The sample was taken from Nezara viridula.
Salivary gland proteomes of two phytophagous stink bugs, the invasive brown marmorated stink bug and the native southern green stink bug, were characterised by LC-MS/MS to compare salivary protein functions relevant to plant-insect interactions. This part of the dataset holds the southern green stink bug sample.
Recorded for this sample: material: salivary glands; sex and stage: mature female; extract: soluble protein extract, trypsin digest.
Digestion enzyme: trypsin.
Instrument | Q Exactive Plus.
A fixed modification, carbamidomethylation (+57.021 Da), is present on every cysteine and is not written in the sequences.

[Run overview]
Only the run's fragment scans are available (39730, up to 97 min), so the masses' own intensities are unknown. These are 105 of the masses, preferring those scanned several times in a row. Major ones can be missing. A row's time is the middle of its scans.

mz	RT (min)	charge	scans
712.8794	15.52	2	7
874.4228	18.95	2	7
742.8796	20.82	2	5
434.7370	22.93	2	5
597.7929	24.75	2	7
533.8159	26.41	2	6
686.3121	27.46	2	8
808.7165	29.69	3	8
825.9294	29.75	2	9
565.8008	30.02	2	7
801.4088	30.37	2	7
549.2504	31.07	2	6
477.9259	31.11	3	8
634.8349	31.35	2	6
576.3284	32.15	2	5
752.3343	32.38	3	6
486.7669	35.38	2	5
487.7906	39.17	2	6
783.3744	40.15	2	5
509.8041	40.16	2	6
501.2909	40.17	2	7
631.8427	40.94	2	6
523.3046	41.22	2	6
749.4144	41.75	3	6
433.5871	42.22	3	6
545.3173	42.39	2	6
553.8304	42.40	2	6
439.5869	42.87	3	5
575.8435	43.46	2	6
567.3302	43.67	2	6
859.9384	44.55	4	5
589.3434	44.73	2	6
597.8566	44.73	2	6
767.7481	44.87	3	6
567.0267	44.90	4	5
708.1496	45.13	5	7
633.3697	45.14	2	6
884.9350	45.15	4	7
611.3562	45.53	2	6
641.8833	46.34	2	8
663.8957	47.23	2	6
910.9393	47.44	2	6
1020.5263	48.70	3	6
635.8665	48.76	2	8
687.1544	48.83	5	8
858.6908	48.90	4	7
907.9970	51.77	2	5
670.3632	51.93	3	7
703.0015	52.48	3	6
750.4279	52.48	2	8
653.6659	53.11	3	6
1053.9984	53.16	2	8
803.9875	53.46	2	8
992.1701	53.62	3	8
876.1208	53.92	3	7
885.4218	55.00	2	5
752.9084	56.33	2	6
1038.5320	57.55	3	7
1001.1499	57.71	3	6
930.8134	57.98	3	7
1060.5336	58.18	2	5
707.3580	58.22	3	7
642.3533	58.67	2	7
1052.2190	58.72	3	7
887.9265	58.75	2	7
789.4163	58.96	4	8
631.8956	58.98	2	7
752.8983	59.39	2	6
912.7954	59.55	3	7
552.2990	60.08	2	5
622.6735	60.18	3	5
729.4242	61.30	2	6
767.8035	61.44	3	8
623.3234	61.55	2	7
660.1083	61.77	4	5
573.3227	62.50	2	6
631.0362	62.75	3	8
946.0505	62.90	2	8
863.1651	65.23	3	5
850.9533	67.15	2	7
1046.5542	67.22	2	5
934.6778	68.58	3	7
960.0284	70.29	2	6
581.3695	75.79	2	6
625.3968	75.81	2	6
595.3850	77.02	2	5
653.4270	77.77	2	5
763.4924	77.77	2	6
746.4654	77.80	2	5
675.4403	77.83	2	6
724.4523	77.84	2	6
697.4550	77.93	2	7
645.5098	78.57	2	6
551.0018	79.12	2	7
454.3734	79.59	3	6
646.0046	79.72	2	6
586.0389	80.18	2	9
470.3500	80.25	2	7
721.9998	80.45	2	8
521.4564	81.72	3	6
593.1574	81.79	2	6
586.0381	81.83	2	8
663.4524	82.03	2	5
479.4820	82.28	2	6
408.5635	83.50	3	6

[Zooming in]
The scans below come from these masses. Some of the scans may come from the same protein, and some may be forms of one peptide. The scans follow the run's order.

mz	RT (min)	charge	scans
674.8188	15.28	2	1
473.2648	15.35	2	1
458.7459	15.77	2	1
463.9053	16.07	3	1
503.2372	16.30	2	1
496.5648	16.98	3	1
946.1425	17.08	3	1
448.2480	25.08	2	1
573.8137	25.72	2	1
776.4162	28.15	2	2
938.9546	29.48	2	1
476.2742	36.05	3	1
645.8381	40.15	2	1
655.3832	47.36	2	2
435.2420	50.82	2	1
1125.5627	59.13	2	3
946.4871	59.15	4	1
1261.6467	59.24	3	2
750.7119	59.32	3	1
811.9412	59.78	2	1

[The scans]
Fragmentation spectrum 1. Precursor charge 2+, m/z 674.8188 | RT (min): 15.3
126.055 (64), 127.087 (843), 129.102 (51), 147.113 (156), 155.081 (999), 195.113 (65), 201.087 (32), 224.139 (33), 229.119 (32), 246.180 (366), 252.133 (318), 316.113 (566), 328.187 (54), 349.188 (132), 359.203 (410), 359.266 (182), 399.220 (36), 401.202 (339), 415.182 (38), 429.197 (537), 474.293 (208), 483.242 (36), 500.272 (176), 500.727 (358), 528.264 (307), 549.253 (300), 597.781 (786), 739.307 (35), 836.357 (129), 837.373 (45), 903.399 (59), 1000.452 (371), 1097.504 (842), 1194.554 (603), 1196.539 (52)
Interpretation: GPPPPPTACDPSR
Confidence: 0.90
Also possible: -
From: Transcription elongation regulator 1 (NEZAVI_LOCUS2001, A0A9P0E368)
Fragment assignments: b2 = 155.08, a2 = 127.09, y10 = 1097.50, y11²⁺ = 597.78, y11 = 1194.55, y3 = 359.20, y9 = 1000.45, y9²⁺ = 500.73, b3 = 252.13, y10²⁺ = 549.25, b4 = 349.19, internal PP = 195.11, y8 = 903.40, a3 = 224.14

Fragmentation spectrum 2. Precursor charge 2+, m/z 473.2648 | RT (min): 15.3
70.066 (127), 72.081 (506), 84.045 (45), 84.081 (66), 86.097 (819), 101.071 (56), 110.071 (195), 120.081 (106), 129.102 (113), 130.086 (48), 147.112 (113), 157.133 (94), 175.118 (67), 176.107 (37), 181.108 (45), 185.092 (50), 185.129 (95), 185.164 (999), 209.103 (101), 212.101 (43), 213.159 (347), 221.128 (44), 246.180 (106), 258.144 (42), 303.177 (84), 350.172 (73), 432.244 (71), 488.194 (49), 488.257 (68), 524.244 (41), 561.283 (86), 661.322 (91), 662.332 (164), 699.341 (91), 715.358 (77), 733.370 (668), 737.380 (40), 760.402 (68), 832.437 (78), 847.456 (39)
Interpretation: LVATEGEVK
Confidence: 0.99
Also possible: -
From: 3-hydroxyisobutyryl-CoA hydrolase, mitochondrial (NEZAVI_LOCUS14654, A0A9P0HSC9)
Fragment assignments: a2 = 185.16, immonium L/I = 86.10, y7 = 733.37, immonium V = 72.08, b2 = 213.16, y6 = 662.33, y1-H2O = 129.10, y1 = 147.11, y2 = 246.18, y5 = 561.28, y8 = 832.44, y7-H2O = 715.36, y4 = 432.24, immonium K-NH3 = 84.08, y1-NH3 = 130.09, immonium E-H2O = 84.05

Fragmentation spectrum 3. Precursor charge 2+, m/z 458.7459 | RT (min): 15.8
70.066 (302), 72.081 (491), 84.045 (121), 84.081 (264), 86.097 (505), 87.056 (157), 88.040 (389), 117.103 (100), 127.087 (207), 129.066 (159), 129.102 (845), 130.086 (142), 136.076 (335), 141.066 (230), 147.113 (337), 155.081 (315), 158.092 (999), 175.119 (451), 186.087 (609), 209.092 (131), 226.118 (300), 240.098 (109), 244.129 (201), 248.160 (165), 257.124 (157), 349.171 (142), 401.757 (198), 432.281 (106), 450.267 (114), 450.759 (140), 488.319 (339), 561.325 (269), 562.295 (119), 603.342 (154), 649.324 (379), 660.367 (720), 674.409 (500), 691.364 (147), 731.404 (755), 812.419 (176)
Interpretation: NAAGDTVLR
Confidence: 0.99
Also possible: -
From: Phospholipid scramblase (NEZAVI_LOCUS15548, A0A9P0HTD5)
Fragment assignments: a2 = 158.09, y7 = 731.40, y6 = 660.37, b2 = 186.09, immonium L/I = 86.10, immonium V = 72.08, y1 = 175.12, immonium D = 88.04, y4 = 488.32, internal AG = 129.07, b3 = 257.12, a1 = 87.06, y5 = 603.34, b3-NH3 = 240.10

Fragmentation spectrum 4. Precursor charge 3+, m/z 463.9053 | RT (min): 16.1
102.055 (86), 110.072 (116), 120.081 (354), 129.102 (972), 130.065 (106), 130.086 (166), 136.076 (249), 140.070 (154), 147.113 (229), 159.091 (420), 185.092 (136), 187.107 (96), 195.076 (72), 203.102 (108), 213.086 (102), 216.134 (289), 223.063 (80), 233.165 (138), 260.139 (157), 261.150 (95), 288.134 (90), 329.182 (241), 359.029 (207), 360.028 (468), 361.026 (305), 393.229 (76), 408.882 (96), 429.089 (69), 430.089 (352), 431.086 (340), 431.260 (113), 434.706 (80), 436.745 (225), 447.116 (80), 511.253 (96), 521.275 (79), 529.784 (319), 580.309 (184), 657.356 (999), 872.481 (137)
Interpretation: ETTWSKPEGQVK
Confidence: 0.99
Also possible: -
From: Transcription elongation regulator 1 (NEZAVI_LOCUS2001, A0A9P0E368)
Fragment assignments: y6 = 657.36, y1-H2O = 129.10, immonium W = 159.09, y9²⁺ = 529.78, y4²⁺ = 216.13, y6²⁺ = 329.18, y1 = 147.11, y8²⁺ = 436.75, y10²⁺ = 580.31, y1-NH3 = 130.09, internal TW-CO = 260.14, y8 = 872.48, y4 = 431.26, a2 = 203.10, b2-H2O = 213.09, internal PEGQV = 511.25, internal TW = 288.13, a1 = 102.06, y9-NH3²⁺ = 521.28, y7²⁺ = 393.23

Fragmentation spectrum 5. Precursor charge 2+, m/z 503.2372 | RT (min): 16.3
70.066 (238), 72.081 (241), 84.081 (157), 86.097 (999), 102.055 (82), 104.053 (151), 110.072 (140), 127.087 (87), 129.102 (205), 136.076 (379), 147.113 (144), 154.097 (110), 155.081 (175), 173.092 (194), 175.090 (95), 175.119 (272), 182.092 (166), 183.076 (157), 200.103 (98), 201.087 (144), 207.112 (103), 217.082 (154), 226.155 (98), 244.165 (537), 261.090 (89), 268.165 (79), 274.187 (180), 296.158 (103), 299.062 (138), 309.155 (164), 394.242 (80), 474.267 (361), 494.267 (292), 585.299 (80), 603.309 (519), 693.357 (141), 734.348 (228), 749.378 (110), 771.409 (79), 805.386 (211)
Interpretation: EAAMEAEVR
Confidence: 0.99
Also possible: -
From: Transcription elongation regulator 1 (NEZAVI_LOCUS2001, A0A9P0E368)
Fragment assignments: y5 = 603.31, y4 = 474.27, y1 = 175.12, immonium V = 72.08, y6 = 734.35, y7 = 805.39, a2 = 173.09, y2 = 274.19, b2-H2O = 183.08, immonium M = 104.05, b2 = 201.09, a1 = 102.06, y5-H2O = 585.30

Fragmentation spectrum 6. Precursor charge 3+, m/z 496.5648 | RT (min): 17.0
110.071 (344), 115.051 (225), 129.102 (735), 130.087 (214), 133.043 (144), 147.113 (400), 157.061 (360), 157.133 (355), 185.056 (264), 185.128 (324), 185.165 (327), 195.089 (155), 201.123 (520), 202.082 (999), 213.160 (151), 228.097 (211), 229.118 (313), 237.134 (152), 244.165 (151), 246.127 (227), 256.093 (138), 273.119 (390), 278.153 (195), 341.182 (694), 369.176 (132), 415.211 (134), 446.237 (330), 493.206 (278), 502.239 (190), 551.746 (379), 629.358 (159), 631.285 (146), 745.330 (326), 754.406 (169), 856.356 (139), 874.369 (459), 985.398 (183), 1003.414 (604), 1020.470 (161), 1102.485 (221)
Interpretation: SNALVEENESHMK
Confidence: 0.99
Also possible: -
From: Transcription elongation regulator 1 (NEZAVI_LOCUS2001, A0A9P0E368)
Fragment assignments: b2 = 202.08, y1-H2O = 129.10, y8 = 1003.41, internal VE-CO = 201.12, y7 = 874.37, y1 = 147.11, b3 = 273.12, y9²⁺ = 551.75, internal AL-CO = 157.13, immonium H = 110.07, internal LV-CO = 185.17, y6 = 745.33, internal AL = 185.13, internal VE = 229.12, y8-H2O²⁺ = 493.21, b2-NH3 = 185.06, y9 = 1102.49, y1-NH3 = 130.09, y2 = 278.15, y4 = 502.24, y8-H2O = 985.40, internal LV = 213.16, y5 = 631.29, y7-H2O = 856.36, b3-NH3 = 256.09, y3 = 415.21, b4-NH3 = 369.18

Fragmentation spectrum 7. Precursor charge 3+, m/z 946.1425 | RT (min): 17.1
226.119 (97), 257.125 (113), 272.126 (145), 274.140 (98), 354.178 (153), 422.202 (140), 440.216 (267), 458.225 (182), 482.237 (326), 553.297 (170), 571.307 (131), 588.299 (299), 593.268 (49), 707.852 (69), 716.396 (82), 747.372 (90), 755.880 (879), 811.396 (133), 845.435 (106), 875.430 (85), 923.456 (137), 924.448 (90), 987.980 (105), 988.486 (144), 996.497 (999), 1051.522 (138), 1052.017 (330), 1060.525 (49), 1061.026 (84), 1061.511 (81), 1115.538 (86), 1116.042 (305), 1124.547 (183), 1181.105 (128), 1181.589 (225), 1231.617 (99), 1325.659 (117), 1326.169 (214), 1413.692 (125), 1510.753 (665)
Interpretation: SVSTTIQQPQQQPPSQQQEKPTQDK
Confidence: 0.90
Also possible: -
From: Transcription elongation regulator 1 (NEZAVI_LOCUS2001, A0A9P0E368)
Fragment assignments: y17²⁺ = 996.50, y13²⁺ = 755.88, y13 = 1510.75, y18-NH3²⁺ = 1052.02, internal QQPQ = 482.24, y5 = 588.30, b11-NH3 = 1181.59, y23²⁺ 13C = 1326.17, y19²⁺ = 1124.55, b5-H2O = 458.23, internal QQP = 354.18, y17-NH3²⁺ 13C = 988.49, y18-H2O²⁺ = 1051.52, y14-NH3²⁺ = 811.40, b6-H2O = 571.31, y20²⁺ = 1181.11, y12 = 1413.69, y23²⁺ = 1325.66, internal QQ = 257.13, b8 = 845.44, y17-NH3²⁺ = 987.98, y21²⁺ = 1231.62, b3 = 274.14, internal QP = 226.12, y13-NH3²⁺ = 747.37, y19-H2O²⁺ = 1115.54, y15-NH3²⁺ = 875.43, y18²⁺ 13C = 1061.03, y6 = 716.40, y18²⁺ = 1060.53

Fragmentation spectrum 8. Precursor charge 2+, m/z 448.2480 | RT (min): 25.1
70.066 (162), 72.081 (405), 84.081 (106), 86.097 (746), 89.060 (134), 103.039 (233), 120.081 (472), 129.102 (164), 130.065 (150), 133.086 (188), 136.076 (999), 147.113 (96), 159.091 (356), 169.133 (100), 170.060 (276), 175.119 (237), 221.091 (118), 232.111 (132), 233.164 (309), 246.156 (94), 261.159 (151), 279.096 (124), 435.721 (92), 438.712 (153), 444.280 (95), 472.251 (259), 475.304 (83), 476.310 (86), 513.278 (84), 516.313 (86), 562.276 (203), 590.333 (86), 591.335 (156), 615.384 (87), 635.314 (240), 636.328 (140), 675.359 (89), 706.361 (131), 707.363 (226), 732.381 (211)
Interpretation: not identified

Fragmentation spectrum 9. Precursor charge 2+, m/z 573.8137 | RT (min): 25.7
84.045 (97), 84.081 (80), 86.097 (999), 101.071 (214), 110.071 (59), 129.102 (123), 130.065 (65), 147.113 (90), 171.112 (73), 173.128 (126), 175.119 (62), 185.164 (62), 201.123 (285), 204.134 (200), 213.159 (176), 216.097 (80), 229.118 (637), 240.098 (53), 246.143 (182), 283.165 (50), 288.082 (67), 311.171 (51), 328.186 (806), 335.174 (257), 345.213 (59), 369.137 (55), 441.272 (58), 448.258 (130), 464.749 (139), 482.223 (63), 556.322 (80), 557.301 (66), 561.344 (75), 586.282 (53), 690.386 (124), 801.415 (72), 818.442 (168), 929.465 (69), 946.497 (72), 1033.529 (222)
Interpretation: ISQQELIMGK
Confidence: 0.99
Also possible: -
From: 3-hydroxyisobutyryl-CoA hydrolase, mitochondrial (NEZAVI_LOCUS14654, A0A9P0HSC9)
Fragment assignments: immonium L/I = 86.10, b2 = 201.12, y3 = 335.17, y9 = 1033.53, immonium Q = 101.07, y2 = 204.13, y7 = 818.44, y8-H2O²⁺ = 464.75, y4 = 448.26, a2 = 173.13, y6 = 690.39, y1-H2O = 129.10, immonium E-H2O = 84.05, y1 = 147.11, immonium K-NH3 = 84.08, internal SQ = 216.10, y5 = 561.34, y7-NH3 = 801.42, y8 = 946.50, b5 = 586.28, b3-H2O = 311.17

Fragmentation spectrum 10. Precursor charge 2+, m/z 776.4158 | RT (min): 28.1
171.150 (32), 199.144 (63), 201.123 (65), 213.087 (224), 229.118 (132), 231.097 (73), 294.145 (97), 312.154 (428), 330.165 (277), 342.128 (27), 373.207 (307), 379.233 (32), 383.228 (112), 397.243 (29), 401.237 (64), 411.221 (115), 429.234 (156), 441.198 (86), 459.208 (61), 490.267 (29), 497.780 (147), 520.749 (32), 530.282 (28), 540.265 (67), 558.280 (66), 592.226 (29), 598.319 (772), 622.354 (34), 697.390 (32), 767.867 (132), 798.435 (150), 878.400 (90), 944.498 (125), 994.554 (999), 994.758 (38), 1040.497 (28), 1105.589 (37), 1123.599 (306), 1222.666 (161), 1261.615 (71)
Interpretation: ETVVEPVTVPQPEK
Confidence: 0.99
Also possible: -
From: Uncharacterized protein (NEZAVI_LOCUS7924, A0A9P0MPK7)
Fragment assignments: y9 = 994.55, y5 = 598.32, b3-H2O = 312.15, y3 = 373.21, y10 = 1123.60, b3 = 330.17, b2-H2O = 213.09, y11 = 1222.67, b4 = 429.23, y7 = 798.44, y9²⁺ = 497.78, internal VE = 229.12, b4-H2O = 411.22, b2 = 231.10, b5-H2O = 540.27, b5 = 558.28, internal TV = 201.12, a4 = 401.24, internal VV = 199.14, y10-H2O = 1105.59, internal PVTVPQ = 622.35, y6 = 697.39, internal VV-CO = 171.15, internal PVTV = 397.24, a5 = 530.28

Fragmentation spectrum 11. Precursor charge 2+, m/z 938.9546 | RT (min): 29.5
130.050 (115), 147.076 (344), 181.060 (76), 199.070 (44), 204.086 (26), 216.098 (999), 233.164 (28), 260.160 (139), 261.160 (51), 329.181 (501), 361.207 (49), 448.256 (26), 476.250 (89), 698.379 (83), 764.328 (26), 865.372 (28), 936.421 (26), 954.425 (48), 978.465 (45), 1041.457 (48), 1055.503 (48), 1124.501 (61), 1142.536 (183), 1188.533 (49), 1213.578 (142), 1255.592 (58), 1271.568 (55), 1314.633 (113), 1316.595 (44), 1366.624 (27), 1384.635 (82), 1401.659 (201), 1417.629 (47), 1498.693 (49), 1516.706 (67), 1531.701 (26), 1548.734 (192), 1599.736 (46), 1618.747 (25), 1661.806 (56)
Interpretation: no confident match

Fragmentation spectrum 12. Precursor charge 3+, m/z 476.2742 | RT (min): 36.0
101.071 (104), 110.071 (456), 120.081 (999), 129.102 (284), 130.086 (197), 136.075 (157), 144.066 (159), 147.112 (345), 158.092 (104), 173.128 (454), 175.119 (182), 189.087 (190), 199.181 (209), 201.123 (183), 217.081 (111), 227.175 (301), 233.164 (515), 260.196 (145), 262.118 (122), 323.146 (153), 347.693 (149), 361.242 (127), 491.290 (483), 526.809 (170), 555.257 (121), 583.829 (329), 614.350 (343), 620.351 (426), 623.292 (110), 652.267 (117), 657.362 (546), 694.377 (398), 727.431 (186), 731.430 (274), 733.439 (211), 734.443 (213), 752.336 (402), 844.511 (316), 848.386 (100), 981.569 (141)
Interpretation: LFNAHIEQLTLK
Confidence: 0.99
Also possible: -
From: Transcription elongation regulator 1 (NEZAVI_LOCUS2001, A0A9P0E368)
Fragment assignments: immonium F = 120.08, y11²⁺ = 657.36, a2 = 233.16, y8²⁺ = 491.29, immonium H = 110.07, y1 = 147.11, y10²⁺ = 583.83, y7 = 844.51, y1-H2O = 129.10, y6 = 731.43, y1-NH3 = 130.09, y9²⁺ = 526.81, internal NAH = 323.15, y2 = 260.20, y8 = 981.57, y3 = 361.24, internal FN = 262.12, immonium Q = 101.07

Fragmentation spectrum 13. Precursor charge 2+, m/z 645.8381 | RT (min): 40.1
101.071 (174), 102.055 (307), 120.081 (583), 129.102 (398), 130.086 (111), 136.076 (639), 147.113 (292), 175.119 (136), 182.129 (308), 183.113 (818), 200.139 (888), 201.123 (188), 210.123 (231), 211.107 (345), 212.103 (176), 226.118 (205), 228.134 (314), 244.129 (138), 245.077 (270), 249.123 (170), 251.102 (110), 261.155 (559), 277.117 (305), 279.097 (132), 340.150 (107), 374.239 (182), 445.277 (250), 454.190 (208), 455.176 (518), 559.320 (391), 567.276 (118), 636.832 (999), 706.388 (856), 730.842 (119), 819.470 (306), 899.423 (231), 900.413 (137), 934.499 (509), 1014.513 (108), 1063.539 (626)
Interpretation: QVEDIFNALNK
Confidence: 0.99
Also possible: -
From: 3-hydroxyisobutyryl-CoA hydrolase, mitochondrial (NEZAVI_LOCUS14654, A0A9P0HSC9)
Fragment assignments: p-H2O²⁺ = 636.83, a2 = 200.14, y6 = 706.39, y9 = 1063.54, immonium F = 120.08, y2 = 261.16, b4-NH3 = 455.18, y8 = 934.50, y1-H2O = 129.10, y5 = 559.32, b2-NH3 = 211.11, b2 = 228.13, immonium E = 102.06, y7 = 819.47, y1 = 147.11, internal ED = 245.08, y4 = 445.28, b2-H2O = 210.12, b8-H2O = 899.42, b4-H2O = 454.19, y3 = 374.24, a1 = 101.07, y2-NH3 = 244.13, b8-NH3 = 900.41, b5-H2O = 567.28, y1-NH3 = 130.09, b3-NH3 = 340.15

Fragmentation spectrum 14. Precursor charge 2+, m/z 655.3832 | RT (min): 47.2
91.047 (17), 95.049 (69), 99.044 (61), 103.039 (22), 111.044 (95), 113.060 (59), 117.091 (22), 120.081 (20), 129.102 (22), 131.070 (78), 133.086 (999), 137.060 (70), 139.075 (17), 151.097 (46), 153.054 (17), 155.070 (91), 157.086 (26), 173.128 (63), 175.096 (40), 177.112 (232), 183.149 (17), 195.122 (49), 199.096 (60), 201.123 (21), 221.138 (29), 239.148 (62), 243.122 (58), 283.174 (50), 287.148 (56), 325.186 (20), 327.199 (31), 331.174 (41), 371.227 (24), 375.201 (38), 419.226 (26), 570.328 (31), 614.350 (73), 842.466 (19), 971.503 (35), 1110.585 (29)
Interpretation: unidentified

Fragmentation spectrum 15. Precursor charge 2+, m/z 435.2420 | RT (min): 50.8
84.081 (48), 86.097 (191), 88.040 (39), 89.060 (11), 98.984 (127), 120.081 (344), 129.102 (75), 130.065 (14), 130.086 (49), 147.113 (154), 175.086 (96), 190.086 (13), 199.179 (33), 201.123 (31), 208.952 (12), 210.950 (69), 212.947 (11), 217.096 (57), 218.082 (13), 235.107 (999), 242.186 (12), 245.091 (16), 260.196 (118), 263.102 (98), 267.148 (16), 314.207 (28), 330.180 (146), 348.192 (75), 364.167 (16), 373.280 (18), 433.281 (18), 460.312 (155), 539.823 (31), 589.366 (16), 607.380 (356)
Interpretation: DFFSLLK
Confidence: 0.90
Also possible: -
From: Transcription elongation regulator 1 (NEZAVI_LOCUS2001, A0A9P0E368)
Fragment assignments: a2 = 235.11, y5 = 607.38, immonium F = 120.08, immonium L/I = 86.10, y4 = 460.31, y1 = 147.11, internal FSL-H2O = 330.18, y2 = 260.20, b2 = 263.10, internal FSL = 348.19, y1-H2O = 129.10, y1-NH3 = 130.09, immonium K-NH3 = 84.08, a1 = 88.04, internal SL = 201.12, internal SLL = 314.21, y3 = 373.28, b2-H2O = 245.09, y5-H2O = 589.37, y2-H2O = 242.19

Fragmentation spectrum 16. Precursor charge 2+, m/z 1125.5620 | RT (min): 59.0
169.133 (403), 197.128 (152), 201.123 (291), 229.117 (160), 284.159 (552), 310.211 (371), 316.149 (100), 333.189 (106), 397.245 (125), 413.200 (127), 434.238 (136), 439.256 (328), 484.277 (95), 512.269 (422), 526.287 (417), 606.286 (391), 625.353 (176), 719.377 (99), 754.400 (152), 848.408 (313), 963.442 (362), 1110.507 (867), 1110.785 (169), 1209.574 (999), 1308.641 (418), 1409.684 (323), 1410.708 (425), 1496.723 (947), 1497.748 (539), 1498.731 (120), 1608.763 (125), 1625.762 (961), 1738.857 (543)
Interpretation: VESPVIESTVVFDELGDTWK
Confidence: 0.99
Also possible: -
From: Uncharacterized protein (NEZAVI_LOCUS7924, A0A9P0MPK7)
Fragment assignments: y10 = 1209.57, y14 = 1625.76, y13 = 1496.72, y9 = 1110.51, internal SPV = 284.16, y15 = 1738.86, b5 = 512.27, y11 = 1308.64, internal PVIES = 526.29, internal PV-CO = 169.13, y5 = 606.29, internal PVI = 310.21, y8 = 963.44, internal PVIE = 439.26, y12 = 1409.68, y7 = 848.41, a2 = 201.12, b6 = 625.35, b2 = 229.12, internal PV = 197.13, b7 = 754.40, y3 = 434.24, b4 = 413.20, internal SPVI = 397.25, y2 = 333.19, b3 = 316.15, a5 = 484.28

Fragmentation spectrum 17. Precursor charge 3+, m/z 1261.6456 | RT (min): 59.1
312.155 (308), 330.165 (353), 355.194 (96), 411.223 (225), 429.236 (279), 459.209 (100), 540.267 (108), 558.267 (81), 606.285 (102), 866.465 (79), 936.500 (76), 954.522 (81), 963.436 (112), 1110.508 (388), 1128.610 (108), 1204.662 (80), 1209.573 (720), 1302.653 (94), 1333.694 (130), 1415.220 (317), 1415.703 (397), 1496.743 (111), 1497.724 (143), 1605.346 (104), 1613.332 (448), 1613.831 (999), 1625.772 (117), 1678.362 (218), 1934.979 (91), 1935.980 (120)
Compared with scan 16, this peptide measures about 1532.81 Da heavier. Shared peaks include scan 16's y5, y8, y9, y10, y13 and y14.
Interpretation: ETVVEPVTVPQPEKVESPVIESTVVFDELGDTWK
Confidence: 0.90
Also possible: -
From: Uncharacterized protein (NEZAVI_LOCUS7924, A0A9P0MPK7)
Fragment assignments: y29²⁺ 13C = 1613.83, y10 = 1209.57, y29²⁺ = 1613.33, y9 = 1110.51, b3 = 330.17, y25²⁺ = 1415.22, b3-H2O = 312.16, b4 = 429.24, b4-H2O = 411.22, y17 13C = 1935.98, y14 = 1625.77, y8 = 963.44, y13 = 1496.74, b5-H2O = 540.27, y5 = 606.29, y23²⁺ = 1302.65, y17 = 1934.98, b5 = 558.27, b9 = 954.52, b9-H2O = 936.50

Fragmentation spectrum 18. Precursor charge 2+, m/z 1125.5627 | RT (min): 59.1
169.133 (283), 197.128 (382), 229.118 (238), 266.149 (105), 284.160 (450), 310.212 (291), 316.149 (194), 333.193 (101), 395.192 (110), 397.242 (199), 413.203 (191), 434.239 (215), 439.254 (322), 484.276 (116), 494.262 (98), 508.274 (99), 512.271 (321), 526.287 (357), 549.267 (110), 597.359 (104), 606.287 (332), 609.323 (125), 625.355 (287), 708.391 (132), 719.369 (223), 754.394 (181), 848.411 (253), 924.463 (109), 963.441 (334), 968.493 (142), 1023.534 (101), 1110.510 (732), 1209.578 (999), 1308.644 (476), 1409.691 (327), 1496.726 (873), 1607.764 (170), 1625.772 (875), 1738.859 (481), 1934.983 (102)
Same precursor as scan 16 and at about the same time. Recurring here: scan 16's y8, y9, y10, y11, y12, y13, y14 and y15.
Interpretation: VESPVIESTVVFDELGDTWK
Confidence: 0.99
Also possible: -
From: Uncharacterized protein (NEZAVI_LOCUS7924, A0A9P0MPK7)
Fragment assignments: y10 = 1209.58, y14 = 1625.77, y13 = 1496.73, y9 = 1110.51, y15 = 1738.86, y11 = 1308.64, internal SPV = 284.16, internal PV = 197.13, internal PVIES = 526.29, y8 = 963.44, y5 = 606.29, y12 = 1409.69, internal PVIE = 439.25, b5 = 512.27, internal PVI = 310.21, b6 = 625.36, internal PV-CO = 169.13, y7 = 848.41, b2 = 229.12, y6 = 719.37, y3 = 434.24, internal SPVI = 397.24, b3 = 316.15, b4 = 413.20, b7 = 754.39, y14-H2O = 1607.76, a5 = 484.28, b4-H2O = 395.19, y4 = 549.27, b9-H2O = 924.46, internal SPV-H2O = 266.15, a6 = 597.36, y17 = 1934.98, b10-H2O = 1023.53, y2 = 333.19, b5-H2O = 494.26

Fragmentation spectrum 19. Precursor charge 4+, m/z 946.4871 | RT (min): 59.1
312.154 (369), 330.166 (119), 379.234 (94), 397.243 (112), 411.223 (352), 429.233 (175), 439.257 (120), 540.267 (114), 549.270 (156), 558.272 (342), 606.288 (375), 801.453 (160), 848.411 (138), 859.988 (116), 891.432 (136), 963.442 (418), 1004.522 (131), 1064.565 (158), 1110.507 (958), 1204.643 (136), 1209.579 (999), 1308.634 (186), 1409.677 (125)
The same neutral mass as scan 17, at another charge and at about the same time. The peaks in common include scan 17's b3, b4, b5, y5, y8, y9 and y10.
Interpretation: ETVVEPVTVPQPEKVESPVIESTVVFDELGDTWK
Confidence: 0.90
Also possible: -
From: Uncharacterized protein (NEZAVI_LOCUS7924, A0A9P0MPK7)
Fragment assignments: y10 = 1209.58, y9 = 1110.51, y8 = 963.44, y5 = 606.29, b3-H2O = 312.15, b4-H2O = 411.22, b5 = 558.27, y11 = 1308.63, b4 = 429.23, y4 = 549.27, y7 = 848.41, y12 = 1409.68, internal PVIE = 439.26, b3 = 330.17, b5-H2O = 540.27, internal PVTV = 397.24

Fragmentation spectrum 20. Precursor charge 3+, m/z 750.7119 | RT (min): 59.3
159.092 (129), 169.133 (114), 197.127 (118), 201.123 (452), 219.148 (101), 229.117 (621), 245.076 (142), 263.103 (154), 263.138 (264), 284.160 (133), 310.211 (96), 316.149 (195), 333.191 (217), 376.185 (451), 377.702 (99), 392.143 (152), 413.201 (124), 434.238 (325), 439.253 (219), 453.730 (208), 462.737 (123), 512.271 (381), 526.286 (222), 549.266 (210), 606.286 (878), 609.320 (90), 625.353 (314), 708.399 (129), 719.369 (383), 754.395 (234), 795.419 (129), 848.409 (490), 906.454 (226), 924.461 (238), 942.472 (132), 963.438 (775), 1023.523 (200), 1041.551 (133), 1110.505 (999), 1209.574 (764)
The same neutral mass as scan 18, in a different charge state and at about the same time. Recurring here: scan 18's y3, y4, y5, y6, y7, y8, y9 and y10.
Interpretation: VESPVIESTVVFDELGDTWK
Confidence: 0.99
Also possible: -
From: Uncharacterized protein (NEZAVI_LOCUS7924, A0A9P0MPK7)
Fragment assignments: y9 = 1110.51, y5 = 606.29, y8 = 963.44, y10 = 1209.57, b2 = 229.12, y7 = 848.41, a2 = 201.12, y6 = 719.37, b5 = 512.27, y3 = 434.24, b6 = 625.35, b9-H2O = 924.46, b7 = 754.40, internal PVIES = 526.29, internal PVIE = 439.25, y2 = 333.19, y4 = 549.27, b10-H2O = 1023.52, b3 = 316.15, internal FD = 263.10, internal FDE = 392.14, internal DE = 245.08, internal SPV = 284.16, b10 = 1041.55, b9 = 942.47, immonium W = 159.09, b4 = 413.20, internal PV = 197.13, internal PV-CO = 169.13, internal PVI = 310.21

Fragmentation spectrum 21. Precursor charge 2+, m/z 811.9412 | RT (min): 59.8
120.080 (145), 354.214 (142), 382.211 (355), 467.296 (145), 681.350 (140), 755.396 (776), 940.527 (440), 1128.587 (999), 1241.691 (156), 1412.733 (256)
Interpretation: IPGNIGMFLALTGYR
Confidence: 0.90
Also possible: -
From: 3-hydroxyisobutyryl-CoA hydrolase, mitochondrial (NEZAVI_LOCUS14654, A0A9P0HSC9)
Fragment assignments: y10 = 1128.59, y14²⁺ = 755.40, y8 = 940.53, b4 = 382.21, y13 = 1412.73, y11 = 1241.69, immonium F = 120.08, a4 = 354.21

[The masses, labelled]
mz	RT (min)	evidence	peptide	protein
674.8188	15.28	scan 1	GPPPPPTACDPSR	Transcription elongation regulator 1 (A0A9P0E368)
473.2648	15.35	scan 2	LVATEGEVK	3-hydroxyisobutyryl-CoA hydrolase, mitochondrial (A0A9P0HSC9)
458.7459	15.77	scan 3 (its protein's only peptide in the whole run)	NAAGDTVLR	Phospholipid scramblase (A0A9P0HTD5) (rests on one peptide)
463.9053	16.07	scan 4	ETTWSKPEGQVK	Transcription elongation regulator 1 (A0A9P0E368)
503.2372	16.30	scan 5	EAAMEAEVR	Transcription elongation regulator 1 (A0A9P0E368)
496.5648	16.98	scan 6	SNALVEENESHMK	Transcription elongation regulator 1 (A0A9P0E368)
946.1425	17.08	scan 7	SVSTTIQQPQQQPPSQQQEKPTQDK	Transcription elongation regulator 1 (A0A9P0E368)
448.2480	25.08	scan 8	unknown	-
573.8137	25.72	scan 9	ISQQELIMGK	3-hydroxyisobutyryl-CoA hydrolase, mitochondrial (A0A9P0HSC9)
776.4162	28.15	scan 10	ETVVEPVTVPQPEK	Uncharacterized protein (A0A9P0MPK7)
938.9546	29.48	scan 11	unknown	-
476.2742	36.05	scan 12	LFNAHIEQLTLK	Transcription elongation regulator 1 (A0A9P0E368)
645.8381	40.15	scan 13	QVEDIFNALNK	3-hydroxyisobutyryl-CoA hydrolase, mitochondrial (A0A9P0HSC9)
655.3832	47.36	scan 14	unknown	-
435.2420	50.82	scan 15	DFFSLLK	Transcription elongation regulator 1 (A0A9P0E368)
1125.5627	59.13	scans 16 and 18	VESPVIESTVVFDELGDTWK	Uncharacterized protein (A0A9P0MPK7)
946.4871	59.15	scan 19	ETVVEPVTVPQPEKVESPVIESTVVFDELGDTWK	Uncharacterized protein (A0A9P0MPK7)
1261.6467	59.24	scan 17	ETVVEPVTVPQPEKVESPVIESTVVFDELGDTWK	Uncharacterized protein (A0A9P0MPK7)
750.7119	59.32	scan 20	VESPVIESTVVFDELGDTWK	Uncharacterized protein (A0A9P0MPK7)
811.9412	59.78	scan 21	IPGNIGMFLALTGYR	3-hydroxyisobutyryl-CoA hydrolase, mitochondrial (A0A9P0HSC9)

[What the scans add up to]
- Scans 1, 4, 5, 6, 7, 12 and 15: 7 peptides of Transcription elongation regulator 1 (NEZAVI_LOCUS2001, A0A9P0E368). These scans cover residues 305-316, 642-666, 776-784, 933-939, 1138-1149, 1226-1238 and 1275-1287 of its 1291 residues.
- Scans 2, 9, 13 and 21: 4 peptides of 3-hydroxyisobutyryl-CoA hydrolase, mitochondrial (NEZAVI_LOCUS14654, A0A9P0HSC9). These scans cover residues 177-191, 219-227, 262-272 and 295-304 of its 376 residues.
- Scans 10, 16, 17, 18, 19 and 20: 3 peptides of Uncharacterized protein (NEZAVI_LOCUS7924, A0A9P0MPK7). These scans cover residues 280-313 of its 329 residues.